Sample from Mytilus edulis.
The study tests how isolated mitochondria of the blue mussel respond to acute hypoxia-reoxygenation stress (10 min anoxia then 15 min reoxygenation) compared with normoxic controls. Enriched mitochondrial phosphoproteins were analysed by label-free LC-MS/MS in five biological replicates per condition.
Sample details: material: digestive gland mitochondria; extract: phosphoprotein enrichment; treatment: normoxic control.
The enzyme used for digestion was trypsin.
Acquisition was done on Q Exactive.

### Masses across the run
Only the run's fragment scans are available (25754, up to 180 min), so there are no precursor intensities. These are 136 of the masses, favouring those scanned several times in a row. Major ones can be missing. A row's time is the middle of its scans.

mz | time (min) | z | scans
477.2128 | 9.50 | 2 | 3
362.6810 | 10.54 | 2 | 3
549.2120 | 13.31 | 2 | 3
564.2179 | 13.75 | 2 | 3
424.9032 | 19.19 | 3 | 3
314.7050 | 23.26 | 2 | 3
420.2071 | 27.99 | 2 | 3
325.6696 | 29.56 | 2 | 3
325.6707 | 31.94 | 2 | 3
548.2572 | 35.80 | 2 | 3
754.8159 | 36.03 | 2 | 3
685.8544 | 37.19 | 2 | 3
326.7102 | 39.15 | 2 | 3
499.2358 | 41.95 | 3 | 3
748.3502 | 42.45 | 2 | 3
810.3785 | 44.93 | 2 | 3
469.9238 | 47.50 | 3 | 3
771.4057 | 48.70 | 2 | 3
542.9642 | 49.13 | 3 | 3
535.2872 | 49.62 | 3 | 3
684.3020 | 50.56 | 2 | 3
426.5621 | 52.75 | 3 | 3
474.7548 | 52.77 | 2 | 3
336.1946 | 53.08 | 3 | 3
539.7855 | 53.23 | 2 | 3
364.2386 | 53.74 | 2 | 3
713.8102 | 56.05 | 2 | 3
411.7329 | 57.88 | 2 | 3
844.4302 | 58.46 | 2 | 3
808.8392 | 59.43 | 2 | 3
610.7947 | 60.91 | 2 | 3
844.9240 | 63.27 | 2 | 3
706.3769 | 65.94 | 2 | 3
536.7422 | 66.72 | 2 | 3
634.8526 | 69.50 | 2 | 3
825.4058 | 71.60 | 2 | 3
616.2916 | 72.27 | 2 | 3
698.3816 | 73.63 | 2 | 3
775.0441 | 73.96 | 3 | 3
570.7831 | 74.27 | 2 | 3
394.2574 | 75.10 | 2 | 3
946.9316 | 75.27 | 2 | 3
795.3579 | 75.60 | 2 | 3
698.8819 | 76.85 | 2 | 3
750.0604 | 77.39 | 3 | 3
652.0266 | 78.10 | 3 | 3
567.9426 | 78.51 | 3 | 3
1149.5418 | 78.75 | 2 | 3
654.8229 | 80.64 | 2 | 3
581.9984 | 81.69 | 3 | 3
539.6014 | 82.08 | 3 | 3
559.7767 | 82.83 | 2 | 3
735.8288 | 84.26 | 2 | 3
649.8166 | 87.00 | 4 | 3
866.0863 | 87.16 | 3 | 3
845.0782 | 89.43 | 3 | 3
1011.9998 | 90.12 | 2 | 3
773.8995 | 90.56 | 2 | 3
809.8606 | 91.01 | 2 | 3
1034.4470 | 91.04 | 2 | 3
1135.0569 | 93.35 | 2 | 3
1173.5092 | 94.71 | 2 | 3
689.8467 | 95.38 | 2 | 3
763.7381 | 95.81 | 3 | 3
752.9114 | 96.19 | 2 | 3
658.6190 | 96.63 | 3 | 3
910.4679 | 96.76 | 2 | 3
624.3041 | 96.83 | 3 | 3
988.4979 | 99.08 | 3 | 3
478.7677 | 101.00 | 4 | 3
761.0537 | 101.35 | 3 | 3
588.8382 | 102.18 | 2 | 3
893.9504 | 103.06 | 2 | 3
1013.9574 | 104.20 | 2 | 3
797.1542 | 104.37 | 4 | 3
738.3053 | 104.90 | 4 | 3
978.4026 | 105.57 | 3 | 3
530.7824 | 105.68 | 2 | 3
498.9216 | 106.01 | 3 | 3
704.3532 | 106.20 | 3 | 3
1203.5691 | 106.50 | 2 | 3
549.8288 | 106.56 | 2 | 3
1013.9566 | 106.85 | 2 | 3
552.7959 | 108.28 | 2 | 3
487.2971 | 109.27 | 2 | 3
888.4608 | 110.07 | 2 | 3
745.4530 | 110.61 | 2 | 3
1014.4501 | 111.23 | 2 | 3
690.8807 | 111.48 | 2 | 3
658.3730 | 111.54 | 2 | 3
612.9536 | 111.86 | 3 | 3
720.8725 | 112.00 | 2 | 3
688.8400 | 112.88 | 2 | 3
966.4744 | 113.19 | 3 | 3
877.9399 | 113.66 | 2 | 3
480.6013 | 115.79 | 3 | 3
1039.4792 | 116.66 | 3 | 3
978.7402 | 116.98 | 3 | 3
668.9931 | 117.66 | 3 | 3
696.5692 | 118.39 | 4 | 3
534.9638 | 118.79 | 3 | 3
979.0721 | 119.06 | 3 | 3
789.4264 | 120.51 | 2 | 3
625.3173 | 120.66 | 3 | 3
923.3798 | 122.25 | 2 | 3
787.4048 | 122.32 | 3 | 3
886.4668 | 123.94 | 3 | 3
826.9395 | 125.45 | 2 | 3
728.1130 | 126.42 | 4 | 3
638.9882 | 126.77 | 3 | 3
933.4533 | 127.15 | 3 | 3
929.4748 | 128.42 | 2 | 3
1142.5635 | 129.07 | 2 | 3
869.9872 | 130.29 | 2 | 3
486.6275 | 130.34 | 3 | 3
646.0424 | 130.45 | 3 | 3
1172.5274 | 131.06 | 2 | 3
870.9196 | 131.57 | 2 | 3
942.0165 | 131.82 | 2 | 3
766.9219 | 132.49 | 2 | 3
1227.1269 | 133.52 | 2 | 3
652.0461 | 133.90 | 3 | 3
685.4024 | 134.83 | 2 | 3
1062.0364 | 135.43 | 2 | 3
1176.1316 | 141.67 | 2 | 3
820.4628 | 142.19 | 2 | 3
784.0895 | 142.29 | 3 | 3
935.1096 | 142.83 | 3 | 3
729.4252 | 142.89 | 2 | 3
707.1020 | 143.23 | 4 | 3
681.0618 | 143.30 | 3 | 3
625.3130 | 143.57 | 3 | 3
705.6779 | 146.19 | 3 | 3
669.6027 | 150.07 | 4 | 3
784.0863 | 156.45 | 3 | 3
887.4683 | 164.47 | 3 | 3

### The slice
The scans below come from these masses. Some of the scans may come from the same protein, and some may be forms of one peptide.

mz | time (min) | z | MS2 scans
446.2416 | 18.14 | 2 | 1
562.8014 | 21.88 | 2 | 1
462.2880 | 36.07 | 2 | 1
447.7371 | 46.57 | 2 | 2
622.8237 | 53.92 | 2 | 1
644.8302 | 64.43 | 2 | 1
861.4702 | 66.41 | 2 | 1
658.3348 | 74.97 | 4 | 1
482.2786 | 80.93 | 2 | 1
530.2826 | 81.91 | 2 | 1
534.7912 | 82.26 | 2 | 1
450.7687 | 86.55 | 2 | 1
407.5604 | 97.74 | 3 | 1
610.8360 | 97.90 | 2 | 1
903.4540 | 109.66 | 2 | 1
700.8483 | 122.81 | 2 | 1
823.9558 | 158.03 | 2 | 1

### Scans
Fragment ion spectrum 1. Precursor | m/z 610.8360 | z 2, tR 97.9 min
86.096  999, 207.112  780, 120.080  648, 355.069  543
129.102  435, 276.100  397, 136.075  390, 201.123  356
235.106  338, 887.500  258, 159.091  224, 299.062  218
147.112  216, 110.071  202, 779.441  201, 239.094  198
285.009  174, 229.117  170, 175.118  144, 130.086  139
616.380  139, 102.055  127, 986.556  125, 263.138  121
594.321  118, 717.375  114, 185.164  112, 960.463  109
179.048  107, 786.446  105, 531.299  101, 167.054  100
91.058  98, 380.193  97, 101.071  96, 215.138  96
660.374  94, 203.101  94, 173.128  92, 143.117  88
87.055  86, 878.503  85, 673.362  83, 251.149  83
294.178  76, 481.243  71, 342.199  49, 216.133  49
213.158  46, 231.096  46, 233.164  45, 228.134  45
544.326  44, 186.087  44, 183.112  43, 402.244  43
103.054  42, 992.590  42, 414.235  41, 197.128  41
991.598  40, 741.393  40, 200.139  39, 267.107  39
Interpreted peaks: {"y1": 147.11, "y2": 294.18, "y4": 544.33, "y5": 673.36, "y6": 786.45, "y7": 887.50, "y8": 986.56, "b2": 235.11, "y1-H2O": 129.10, "y1-NH3": 130.09, "a2": 207.11, "LEH internal": 380.19, "imm L/I": 86.10, "imm E": 102.06, "imm H": 110.07, "imm F": 120.08}
Match: SFVTLEHLFK
Estimated probability: 0.99

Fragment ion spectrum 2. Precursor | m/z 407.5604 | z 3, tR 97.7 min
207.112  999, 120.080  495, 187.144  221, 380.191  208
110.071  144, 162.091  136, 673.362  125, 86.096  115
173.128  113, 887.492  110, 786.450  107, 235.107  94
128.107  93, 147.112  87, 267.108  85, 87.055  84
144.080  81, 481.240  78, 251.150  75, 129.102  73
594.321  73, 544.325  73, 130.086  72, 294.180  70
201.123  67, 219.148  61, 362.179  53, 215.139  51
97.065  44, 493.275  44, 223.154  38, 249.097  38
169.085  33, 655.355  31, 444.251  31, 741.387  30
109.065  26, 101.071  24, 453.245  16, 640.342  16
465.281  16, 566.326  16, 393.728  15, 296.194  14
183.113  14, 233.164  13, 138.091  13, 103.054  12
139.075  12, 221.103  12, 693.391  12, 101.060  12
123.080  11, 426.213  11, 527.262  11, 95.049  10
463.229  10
The same neutral mass as scan 1, at another charge and at about the same time. Shared peaks include scan 1's b2, y1, y2, y4, y5, y6 and y7.
Interpreted peaks: {"y1": 147.11, "y2": 294.18, "y4": 544.33, "y5": 673.36, "y6": 786.45, "y6²⁺": 393.73, "y7": 887.49, "y7²⁺": 444.25, "b2": 235.11, "y1-H2O": 129.10, "y1-NH3": 130.09, "y5-H2O": 655.36, "a2": 207.11, "VT-CO internal": 173.13, "VT-H2O internal": 183.11, "TL-CO internal": 187.14, "VT internal": 201.12, "TL internal": 215.14, "HL-CO internal": 223.15, "EH-H2O internal": 249.10, "HL internal": 251.15, "EH internal": 267.11, "LEH-H2O internal": 362.18, "LEH internal": 380.19, "TLEH internal": 481.24, "LEHL internal": 493.28, "EHLF internal": 527.26, "imm L/I": 86.10, "imm H": 110.07, "imm F": 120.08}
Match: SFVTLEHLFK
Estimated probability: 0.99

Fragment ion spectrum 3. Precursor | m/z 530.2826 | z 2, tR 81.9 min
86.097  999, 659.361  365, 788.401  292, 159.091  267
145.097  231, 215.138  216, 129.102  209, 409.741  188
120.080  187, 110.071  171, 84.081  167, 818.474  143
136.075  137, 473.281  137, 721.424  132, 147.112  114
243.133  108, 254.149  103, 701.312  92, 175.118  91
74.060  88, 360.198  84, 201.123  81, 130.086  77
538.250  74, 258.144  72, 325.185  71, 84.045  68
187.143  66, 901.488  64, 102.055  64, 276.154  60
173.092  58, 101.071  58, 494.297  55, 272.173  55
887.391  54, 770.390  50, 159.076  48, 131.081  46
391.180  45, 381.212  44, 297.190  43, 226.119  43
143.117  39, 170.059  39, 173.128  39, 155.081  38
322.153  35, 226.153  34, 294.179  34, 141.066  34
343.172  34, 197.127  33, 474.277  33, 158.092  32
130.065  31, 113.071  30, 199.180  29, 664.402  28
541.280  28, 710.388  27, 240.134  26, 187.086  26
Interpreted peaks: {"y1": 175.12, "y3": 360.20, "y4": 473.28, "y5": 659.36, "y6": 788.40, "y7": 901.49, "b2": 159.08, "y1-NH3": 158.09, "y3-NH3": 343.17, "y6-H2O": 770.39, "b2-H2O": 141.07, "b3-H2O": 254.15, "a2": 131.08, "TI-CO internal": 187.14, "TI-H2O internal": 197.13, "TI internal": 215.14, "imm T": 74.06, "imm E-H2O": 84.05, "imm L/I": 86.10, "imm E": 102.06, "imm W": 159.09}
Match: GTIEWLNAR
Estimated probability: 0.99
Likely also present: LEPGAVISFK (2+), giving y1 147.11, b2 243.13, y2 294.18, y3 381.21, y4 494.30, y6 664.40, y7 721.42, y8 818.47

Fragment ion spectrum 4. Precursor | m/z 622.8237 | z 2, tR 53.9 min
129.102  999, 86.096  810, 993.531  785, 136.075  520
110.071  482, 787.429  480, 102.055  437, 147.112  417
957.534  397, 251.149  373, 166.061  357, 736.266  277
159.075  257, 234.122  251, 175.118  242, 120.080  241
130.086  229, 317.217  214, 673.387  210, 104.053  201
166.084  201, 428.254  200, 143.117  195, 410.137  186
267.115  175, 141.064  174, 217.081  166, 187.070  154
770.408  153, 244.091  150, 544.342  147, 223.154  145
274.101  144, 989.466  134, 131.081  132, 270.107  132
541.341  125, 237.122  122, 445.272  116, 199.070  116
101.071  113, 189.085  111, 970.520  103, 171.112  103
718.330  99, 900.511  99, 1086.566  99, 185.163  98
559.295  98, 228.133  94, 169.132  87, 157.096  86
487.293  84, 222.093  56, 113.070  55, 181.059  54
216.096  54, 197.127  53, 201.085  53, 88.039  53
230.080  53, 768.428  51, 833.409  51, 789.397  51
Interpreted peaks: {"y1": 147.11, "y3": 317.22, "y4": 445.27, "y5": 544.34, "y6": 673.39, "y7": 787.43, "y8": 900.51, "y9": 957.53, "y10": 1086.57, "b2": 159.08, "y1-H2O": 129.10, "y1-NH3": 130.09, "y4-NH3": 428.25, "y7-NH3": 770.41, "b2-H2O": 141.06, "b3-H2O": 270.11, "a2": 131.08, "SEG internal": 274.10, "imm L/I": 86.10, "imm Q": 101.07, "imm E": 102.06}
Match: ASEGLNEVQGIK
Estimated probability: 0.90

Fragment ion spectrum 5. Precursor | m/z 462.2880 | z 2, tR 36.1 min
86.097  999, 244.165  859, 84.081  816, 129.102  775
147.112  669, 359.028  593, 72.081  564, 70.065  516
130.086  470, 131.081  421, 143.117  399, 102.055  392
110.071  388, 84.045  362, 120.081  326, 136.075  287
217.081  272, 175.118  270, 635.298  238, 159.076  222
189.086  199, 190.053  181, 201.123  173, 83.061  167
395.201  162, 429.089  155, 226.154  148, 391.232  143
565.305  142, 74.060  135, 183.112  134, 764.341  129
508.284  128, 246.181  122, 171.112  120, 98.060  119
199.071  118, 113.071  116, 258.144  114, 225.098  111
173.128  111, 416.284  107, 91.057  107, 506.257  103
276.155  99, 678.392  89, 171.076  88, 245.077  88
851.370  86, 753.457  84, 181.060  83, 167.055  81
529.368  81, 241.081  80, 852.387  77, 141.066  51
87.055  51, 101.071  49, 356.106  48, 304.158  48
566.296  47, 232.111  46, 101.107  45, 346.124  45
Interpreted peaks: {"y1": 147.11, "y2": 246.18, "y4": 416.28, "y5": 529.37, "y7": 753.46, "b2": 171.11, "b3": 258.14, "b4": 395.20, "b5": 508.28, "b6": 565.31, "b7": 678.39, "y1-H2O": 129.10, "y1-NH3": 130.09, "a2": 143.12, "imm V": 72.08, "imm K-NH3": 84.08, "imm L/I": 86.10, "imm K": 101.11, "imm H": 110.07}
Match: GLSHIGIVK
Estimated probability: 0.99

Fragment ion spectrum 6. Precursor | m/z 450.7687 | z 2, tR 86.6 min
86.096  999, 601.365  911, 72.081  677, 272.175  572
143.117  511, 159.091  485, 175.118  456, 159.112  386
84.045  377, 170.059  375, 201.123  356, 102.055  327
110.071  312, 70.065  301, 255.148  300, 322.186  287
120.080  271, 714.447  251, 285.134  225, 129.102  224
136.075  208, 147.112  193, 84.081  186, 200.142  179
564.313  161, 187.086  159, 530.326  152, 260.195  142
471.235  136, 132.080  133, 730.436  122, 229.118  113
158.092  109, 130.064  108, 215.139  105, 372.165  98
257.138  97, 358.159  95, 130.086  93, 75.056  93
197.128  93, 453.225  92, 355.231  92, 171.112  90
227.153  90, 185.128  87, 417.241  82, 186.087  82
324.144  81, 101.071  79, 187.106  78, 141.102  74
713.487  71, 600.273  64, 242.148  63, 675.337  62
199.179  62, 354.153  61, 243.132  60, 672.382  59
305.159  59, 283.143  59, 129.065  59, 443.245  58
Interpreted peaks: {"y1": 175.12, "y3": 417.24, "y4": 530.33, "y5": 601.37, "y6": 714.45, "y1-NH3": 158.09, "a2": 272.18, "imm E-H2O": 84.05, "imm L/I": 86.10, "imm E": 102.06, "imm W": 159.09}
Match: WIALIER
Estimated probability: 0.99

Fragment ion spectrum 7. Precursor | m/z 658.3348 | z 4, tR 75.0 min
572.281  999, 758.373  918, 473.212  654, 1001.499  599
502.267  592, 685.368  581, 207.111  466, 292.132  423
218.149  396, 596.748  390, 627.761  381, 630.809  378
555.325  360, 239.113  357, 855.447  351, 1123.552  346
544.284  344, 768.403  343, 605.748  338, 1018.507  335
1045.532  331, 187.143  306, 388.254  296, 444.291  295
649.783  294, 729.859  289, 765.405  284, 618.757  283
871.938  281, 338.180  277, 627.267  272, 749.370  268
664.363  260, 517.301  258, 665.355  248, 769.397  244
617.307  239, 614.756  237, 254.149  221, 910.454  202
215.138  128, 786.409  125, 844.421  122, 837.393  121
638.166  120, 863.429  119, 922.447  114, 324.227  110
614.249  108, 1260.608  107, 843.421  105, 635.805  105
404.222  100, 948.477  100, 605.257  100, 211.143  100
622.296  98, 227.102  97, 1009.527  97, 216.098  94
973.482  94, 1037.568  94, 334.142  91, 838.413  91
Interpreted peaks: {"y2": 218.15, "y4": 388.25, "y5": 517.30, "y6": 664.36, "y7": 765.41, "y10": 1123.55, "y11": 1260.61, "y11²⁺": 630.81, "y13²⁺": 729.86, "y14²⁺": 758.37, "y16²⁺": 843.42, "y17²⁺": 871.94, "y18²⁺": 922.45, "b4": 473.21, "b5": 572.28, "b6": 685.37, "b7": 786.41, "b10": 1001.50, "y11-NH3²⁺": 622.30, "y14-H2O²⁺": 749.37, "y17-NH3²⁺": 863.43, "b7-H2O": 768.40, "a2": 207.11, "a5": 544.28, "IT-CO internal": 187.14, "IT internal": 215.14, "TGG internal": 216.10, "TH internal": 239.11, "THV internal": 338.18}
Match: SFTHVITTGGIGPTHDDKTFEGIAK picked at isotope +1
Estimated probability: 0.99

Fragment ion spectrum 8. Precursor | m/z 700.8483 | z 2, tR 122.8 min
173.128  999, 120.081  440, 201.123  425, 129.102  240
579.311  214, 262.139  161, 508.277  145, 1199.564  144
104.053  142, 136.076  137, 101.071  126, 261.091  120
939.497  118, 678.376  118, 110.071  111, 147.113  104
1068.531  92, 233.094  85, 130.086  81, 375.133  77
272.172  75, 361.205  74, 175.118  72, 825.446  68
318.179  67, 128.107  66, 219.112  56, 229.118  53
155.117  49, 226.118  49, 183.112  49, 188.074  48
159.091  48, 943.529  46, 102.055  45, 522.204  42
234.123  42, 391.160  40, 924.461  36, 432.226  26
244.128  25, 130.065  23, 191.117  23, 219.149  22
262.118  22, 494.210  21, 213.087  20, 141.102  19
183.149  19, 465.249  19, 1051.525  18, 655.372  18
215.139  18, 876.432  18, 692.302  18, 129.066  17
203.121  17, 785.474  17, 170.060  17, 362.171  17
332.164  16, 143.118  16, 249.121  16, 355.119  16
Interpreted peaks: none made
Match: not identified
A peptide near this m/z would explain some peaks: TVMENFVAFVDK (2+), giving y1 147.11, b2 201.12, y2 262.14, b3 332.16, y3 361.21, y4 508.28, y5 579.31, y7 825.45, y8 939.50, y9 1068.53

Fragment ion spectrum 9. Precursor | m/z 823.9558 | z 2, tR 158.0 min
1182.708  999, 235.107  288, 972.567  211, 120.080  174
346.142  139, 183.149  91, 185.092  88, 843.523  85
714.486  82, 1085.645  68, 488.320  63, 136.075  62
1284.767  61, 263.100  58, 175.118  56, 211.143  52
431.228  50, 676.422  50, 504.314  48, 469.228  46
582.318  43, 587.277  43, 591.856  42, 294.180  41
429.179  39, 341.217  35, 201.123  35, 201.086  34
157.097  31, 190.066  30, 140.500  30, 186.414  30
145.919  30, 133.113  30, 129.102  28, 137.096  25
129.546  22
Interpreted peaks: {"y1": 175.12, "y4": 488.32, "y6": 714.49, "y7": 843.52, "y8": 972.57, "y9": 1085.65, "y10": 1182.71, "y10²⁺": 591.86, "b2": 263.10, "b3-H2O": 346.14, "a2": 235.11, "PL-CO internal": 183.15, "TV internal": 201.12, "PL internal": 211.14, "PLEE internal": 469.23, "imm F": 120.08}
Match: DFTTPLEELLTVLR
Estimated probability: 0.99

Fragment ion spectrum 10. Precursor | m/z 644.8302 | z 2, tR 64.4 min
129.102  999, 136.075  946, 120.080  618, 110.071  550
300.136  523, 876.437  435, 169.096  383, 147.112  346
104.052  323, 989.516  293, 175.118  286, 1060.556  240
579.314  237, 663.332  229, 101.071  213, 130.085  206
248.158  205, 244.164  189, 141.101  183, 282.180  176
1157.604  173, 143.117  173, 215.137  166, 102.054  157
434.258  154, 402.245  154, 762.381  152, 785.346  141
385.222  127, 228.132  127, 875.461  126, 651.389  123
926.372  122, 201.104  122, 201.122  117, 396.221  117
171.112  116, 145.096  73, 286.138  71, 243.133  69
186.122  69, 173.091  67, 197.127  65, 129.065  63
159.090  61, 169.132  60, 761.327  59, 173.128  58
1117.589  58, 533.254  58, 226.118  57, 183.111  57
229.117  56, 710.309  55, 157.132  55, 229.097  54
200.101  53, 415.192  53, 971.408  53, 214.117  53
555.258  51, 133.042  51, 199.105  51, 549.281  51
Interpreted peaks: {"y1": 147.11, "y2": 248.16, "y4": 434.26, "y5": 549.28, "y6": 663.33, "y7": 762.38, "y8": 876.44, "y9": 989.52, "y10": 1060.56, "y11": 1157.60, "y11²⁺": 579.31, "b2": 229.10, "b3": 300.14, "y1-H2O": 129.10, "y1-NH3": 130.09, "a2": 201.10, "PAI internal": 282.18, "PAIN internal": 396.22, "imm M": 104.05}
Match: MPAINVNDSVTK
Estimated probability: 0.99

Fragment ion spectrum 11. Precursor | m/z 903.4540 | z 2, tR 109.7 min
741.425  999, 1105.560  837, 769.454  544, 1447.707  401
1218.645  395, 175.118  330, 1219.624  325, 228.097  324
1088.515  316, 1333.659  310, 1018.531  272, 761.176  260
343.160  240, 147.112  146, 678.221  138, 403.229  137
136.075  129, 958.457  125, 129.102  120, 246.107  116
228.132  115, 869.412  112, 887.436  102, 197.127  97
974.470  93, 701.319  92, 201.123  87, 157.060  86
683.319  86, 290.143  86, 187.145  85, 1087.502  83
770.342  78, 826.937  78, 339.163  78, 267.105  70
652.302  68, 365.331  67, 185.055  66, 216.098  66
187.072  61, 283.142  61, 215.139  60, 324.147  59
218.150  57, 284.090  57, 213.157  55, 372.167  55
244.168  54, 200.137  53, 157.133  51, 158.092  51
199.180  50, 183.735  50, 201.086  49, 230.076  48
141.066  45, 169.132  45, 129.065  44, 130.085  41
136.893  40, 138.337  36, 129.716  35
Interpreted peaks: {"y1": 175.12, "y2": 290.14, "y3": 403.23, "y6": 741.43, "y8": 1018.53, "y9": 1105.56, "y10": 1218.65, "y11": 1333.66, "y12": 1447.71, "b3": 246.11, "y1-NH3": 158.09, "b2-H2O": 157.06, "b3-H2O": 228.10, "LN-CO internal": 200.14, "LS internal": 201.12, "LN internal": 228.13, "ND internal": 230.08, "LND internal": 343.16, "imm Y": 136.08}
Match: SSALNDLSNYPQLLDR
Estimated probability: 0.99

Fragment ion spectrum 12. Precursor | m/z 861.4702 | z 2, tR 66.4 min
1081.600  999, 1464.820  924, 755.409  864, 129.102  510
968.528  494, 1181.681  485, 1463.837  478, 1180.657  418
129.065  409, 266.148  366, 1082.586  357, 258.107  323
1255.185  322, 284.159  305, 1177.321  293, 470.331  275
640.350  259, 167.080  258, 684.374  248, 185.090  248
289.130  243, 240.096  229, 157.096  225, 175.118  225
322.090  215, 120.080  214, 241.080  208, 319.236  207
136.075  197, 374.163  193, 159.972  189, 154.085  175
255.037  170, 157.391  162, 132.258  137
Interpreted peaks: {"y1": 175.12, "y6": 684.37, "y7": 755.41, "y9": 968.53, "y10": 1081.60, "y11": 1180.66, "y14": 1463.84, "b2": 258.11, "b2-H2O": 240.10, "b2-NH3": 241.08, "PSV-H2O internal": 266.15, "PSV internal": 284.16}
Match: EQPSVVLNVAHTTAVR picked at isotope +1
Estimated probability: 0.90

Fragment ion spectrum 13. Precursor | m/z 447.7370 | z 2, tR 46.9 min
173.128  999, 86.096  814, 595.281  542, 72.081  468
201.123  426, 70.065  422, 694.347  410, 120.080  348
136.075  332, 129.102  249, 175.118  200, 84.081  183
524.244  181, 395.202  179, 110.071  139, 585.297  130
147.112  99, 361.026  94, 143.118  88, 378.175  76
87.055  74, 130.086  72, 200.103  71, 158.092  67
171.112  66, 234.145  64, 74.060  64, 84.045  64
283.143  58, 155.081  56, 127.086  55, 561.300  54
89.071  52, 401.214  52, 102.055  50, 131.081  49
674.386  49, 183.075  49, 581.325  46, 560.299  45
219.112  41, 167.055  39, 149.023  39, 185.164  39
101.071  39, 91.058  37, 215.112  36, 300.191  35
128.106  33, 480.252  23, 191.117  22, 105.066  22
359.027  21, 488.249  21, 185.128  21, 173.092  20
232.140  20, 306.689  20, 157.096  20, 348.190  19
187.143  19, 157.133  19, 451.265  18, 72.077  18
Interpreted peaks: {"y1": 175.12, "y2": 232.14, "y3": 395.20, "y4": 524.24, "y5": 595.28, "y6": 694.35, "b2": 201.12, "b3": 300.19, "y1-NH3": 158.09, "y2-NH3": 215.11, "y3-NH3": 378.18, "a2": 173.13, "VA-CO internal": 143.12, "VA internal": 171.11, "imm V": 72.08, "imm E-H2O": 84.05, "imm L/I": 86.10, "imm E": 102.06, "imm Y": 136.08}
Match: SLVAEYGR
Estimated probability: 0.99

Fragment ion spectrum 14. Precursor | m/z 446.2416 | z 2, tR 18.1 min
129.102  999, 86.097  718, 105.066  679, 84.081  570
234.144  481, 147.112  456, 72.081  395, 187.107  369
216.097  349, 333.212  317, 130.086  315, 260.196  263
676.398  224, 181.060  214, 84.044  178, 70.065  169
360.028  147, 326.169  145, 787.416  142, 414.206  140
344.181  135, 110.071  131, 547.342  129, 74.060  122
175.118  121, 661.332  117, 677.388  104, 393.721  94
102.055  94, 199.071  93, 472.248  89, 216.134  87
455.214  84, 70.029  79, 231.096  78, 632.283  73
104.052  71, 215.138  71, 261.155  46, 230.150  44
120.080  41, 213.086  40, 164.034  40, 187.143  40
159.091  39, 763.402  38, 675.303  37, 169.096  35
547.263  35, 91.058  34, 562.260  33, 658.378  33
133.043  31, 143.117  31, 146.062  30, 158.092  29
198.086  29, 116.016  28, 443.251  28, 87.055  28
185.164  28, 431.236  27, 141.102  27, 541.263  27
Interpreted peaks: {"y1": 147.11, "y2": 234.14, "y3": 333.21, "y5": 547.34, "b2": 216.10, "y1-H2O": 129.10, "y1-NH3": 130.09, "y2-H2O": 216.13, "y4-NH3²⁺": 215.14, "y6-H2O": 658.38, "y7-NH3": 787.42, "y7-H2O²⁺": 393.72, "b2-H2O": 198.09, "b2-NH3": 199.07, "b5-H2O": 541.26, "ETI-H2O internal": 326.17, "ETI internal": 344.18, "ETIV internal": 443.25, "imm V": 72.08, "imm T": 74.06, "imm E-H2O": 84.04, "imm K-NH3": 84.08, "imm L/I": 86.10, "imm E": 102.06}
Match: SQETIVSK
Estimated probability: 0.90

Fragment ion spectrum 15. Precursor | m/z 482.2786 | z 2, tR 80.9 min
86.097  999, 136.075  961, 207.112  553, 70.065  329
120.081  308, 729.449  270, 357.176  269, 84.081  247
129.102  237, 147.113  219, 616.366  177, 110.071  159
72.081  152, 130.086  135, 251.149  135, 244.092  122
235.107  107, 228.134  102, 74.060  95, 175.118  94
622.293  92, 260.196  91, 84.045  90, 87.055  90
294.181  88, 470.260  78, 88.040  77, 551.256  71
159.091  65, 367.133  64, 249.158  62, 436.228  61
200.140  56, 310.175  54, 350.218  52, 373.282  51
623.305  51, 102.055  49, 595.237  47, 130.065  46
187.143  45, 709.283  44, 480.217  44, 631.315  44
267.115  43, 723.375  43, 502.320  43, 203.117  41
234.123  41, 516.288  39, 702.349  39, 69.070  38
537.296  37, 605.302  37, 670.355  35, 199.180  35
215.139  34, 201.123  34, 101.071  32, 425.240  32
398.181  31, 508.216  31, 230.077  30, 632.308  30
Interpreted peaks: {"y1": 147.11, "y2": 260.20, "y3": 373.28, "y4": 502.32, "y5": 616.37, "y6": 729.45, "b2": 235.11, "y1-H2O": 129.10, "y1-NH3": 130.09, "a2": 207.11, "IN-CO internal": 200.14, "IN internal": 228.13, "NE internal": 244.09, "INE internal": 357.18, "INEL internal": 470.26, "imm E-H2O": 84.05, "imm K-NH3": 84.08, "imm L/I": 86.10, "imm N": 87.06, "imm E": 102.06, "imm Y": 136.08}
Match: AYINELLK
Estimated probability: 0.99

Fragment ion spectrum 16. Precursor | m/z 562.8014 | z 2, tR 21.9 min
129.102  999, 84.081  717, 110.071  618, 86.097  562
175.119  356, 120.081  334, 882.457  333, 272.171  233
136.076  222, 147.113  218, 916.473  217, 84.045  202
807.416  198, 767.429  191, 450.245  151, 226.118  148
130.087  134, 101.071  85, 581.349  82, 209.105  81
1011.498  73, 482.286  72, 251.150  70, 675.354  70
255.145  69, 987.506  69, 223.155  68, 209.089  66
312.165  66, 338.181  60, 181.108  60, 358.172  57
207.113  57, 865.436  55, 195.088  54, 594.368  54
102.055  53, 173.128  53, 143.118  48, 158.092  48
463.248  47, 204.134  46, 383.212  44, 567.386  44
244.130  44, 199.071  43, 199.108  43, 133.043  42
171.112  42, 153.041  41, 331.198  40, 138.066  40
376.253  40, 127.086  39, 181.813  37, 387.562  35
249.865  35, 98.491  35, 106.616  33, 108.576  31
Interpreted peaks: {"y1": 175.12, "y3": 383.21, "y4": 482.29, "y5": 581.35, "y6": 767.43, "y7": 882.46, "b3": 358.17, "y1-NH3": 158.09, "y7-NH3": 865.44, "b2-NH3": 226.12, "imm K-NH3": 84.08, "imm H": 110.07}
Match: NKDWVVHAR
Estimated probability: 0.95

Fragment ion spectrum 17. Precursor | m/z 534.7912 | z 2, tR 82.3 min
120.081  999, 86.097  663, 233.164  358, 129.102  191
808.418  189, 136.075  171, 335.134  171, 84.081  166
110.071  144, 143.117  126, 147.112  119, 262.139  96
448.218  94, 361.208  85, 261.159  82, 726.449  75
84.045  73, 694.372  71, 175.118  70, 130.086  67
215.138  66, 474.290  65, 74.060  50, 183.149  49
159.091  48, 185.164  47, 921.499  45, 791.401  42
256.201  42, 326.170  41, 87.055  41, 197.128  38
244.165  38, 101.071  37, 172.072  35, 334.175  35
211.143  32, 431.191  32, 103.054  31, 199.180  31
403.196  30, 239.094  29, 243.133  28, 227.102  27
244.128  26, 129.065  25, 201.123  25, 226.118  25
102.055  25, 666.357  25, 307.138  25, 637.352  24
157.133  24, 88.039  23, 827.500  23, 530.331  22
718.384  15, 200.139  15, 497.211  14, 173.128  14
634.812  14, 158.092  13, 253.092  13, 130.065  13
Interpreted peaks: {"y1": 147.11, "y2": 262.14, "y3": 361.21, "y4": 474.29, "y5": 637.35, "y6": 694.37, "y7": 808.42, "y8": 921.50, "b2": 261.16, "y1-H2O": 129.10, "y1-NH3": 130.09, "y2-H2O": 244.13, "a2": 233.16, "NG internal": 172.07, "GYL internal": 334.18, "NGY internal": 335.13, "LNGY internal": 448.22, "imm K-NH3": 84.08, "imm L/I": 86.10, "imm N": 87.06, "imm D": 88.04, "imm F": 120.08, "imm Y": 136.08}
Match: FLNGYLVDK
Estimated probability: 0.99

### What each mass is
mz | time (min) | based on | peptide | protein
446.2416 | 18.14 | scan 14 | SQETIVSK | LACTB2 (A0A8S3U0L6)
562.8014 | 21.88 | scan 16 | NKDWVVHAR | EMC7 (A0A8S3PMP3)
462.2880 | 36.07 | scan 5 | GLSHIGIVK | lysophospholipase (A0A8S3REG6)
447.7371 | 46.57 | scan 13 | SLVAEYGR | lysophospholipase (A0A8S3REG6)
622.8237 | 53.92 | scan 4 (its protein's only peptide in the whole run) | ASEGLNEVQGIK | GGT1_5 (A0A8S3R1V5) (rests on one peptide)
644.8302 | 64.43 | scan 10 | MPAINVNDSVTK | Adenosylhomocysteinase (A0A8S3PV29)
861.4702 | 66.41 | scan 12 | EQPSVVLNVAHTTAVR picked at isotope +1 | lysophospholipase (A0A8S3REG6)
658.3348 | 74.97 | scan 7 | SFTHVITTGGIGPTHDDKTFEGIAK picked at isotope +1 | FLAD1 (A0A8S3U0L2)
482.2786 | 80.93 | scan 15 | AYINELLK | beta-glucosidase (A0A8S3RP85)
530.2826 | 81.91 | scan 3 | GTIEWLNAR | lysophospholipase (A0A8S3REG6)
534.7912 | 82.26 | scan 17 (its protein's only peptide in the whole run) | FLNGYLVDK | Uncharacterized protein (A0A8S3VLE6) (rests on one peptide)
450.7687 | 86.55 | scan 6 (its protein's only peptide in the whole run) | WIALIER | PA domain-containing protein (A0A8S3UUY4) (rests on one peptide)
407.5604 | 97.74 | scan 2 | SFVTLEHLFK | FLAD1 (A0A8S3U0L2)
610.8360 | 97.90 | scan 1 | SFVTLEHLFK | FLAD1 (A0A8S3U0L2)
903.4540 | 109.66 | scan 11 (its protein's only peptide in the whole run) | SSALNDLSNYPQLLDR | Band 7 domain-containing protein (A0A8S3RH35) (rests on one peptide)
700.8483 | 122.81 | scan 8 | unknown | -
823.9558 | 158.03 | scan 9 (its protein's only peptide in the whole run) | DFTTPLEELLTVLR | VPS8 (A0A8S3SWK7) (rests on one peptide)

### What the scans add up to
- Scans 1, 2 and 7: 2 peptides of FLAD1 (MEDL_49640, A0A8S3U0L2). These scans cover residues 65-89 and 165-174 of its 298 residues.
- Scans 3, 5, 12 and 13: 4 peptides of lysophospholipase (MEDL_19568, A0A8S3REG6). These scans cover residues 52-67, 120-127, 296-304 and 369-377 of its 625 residues.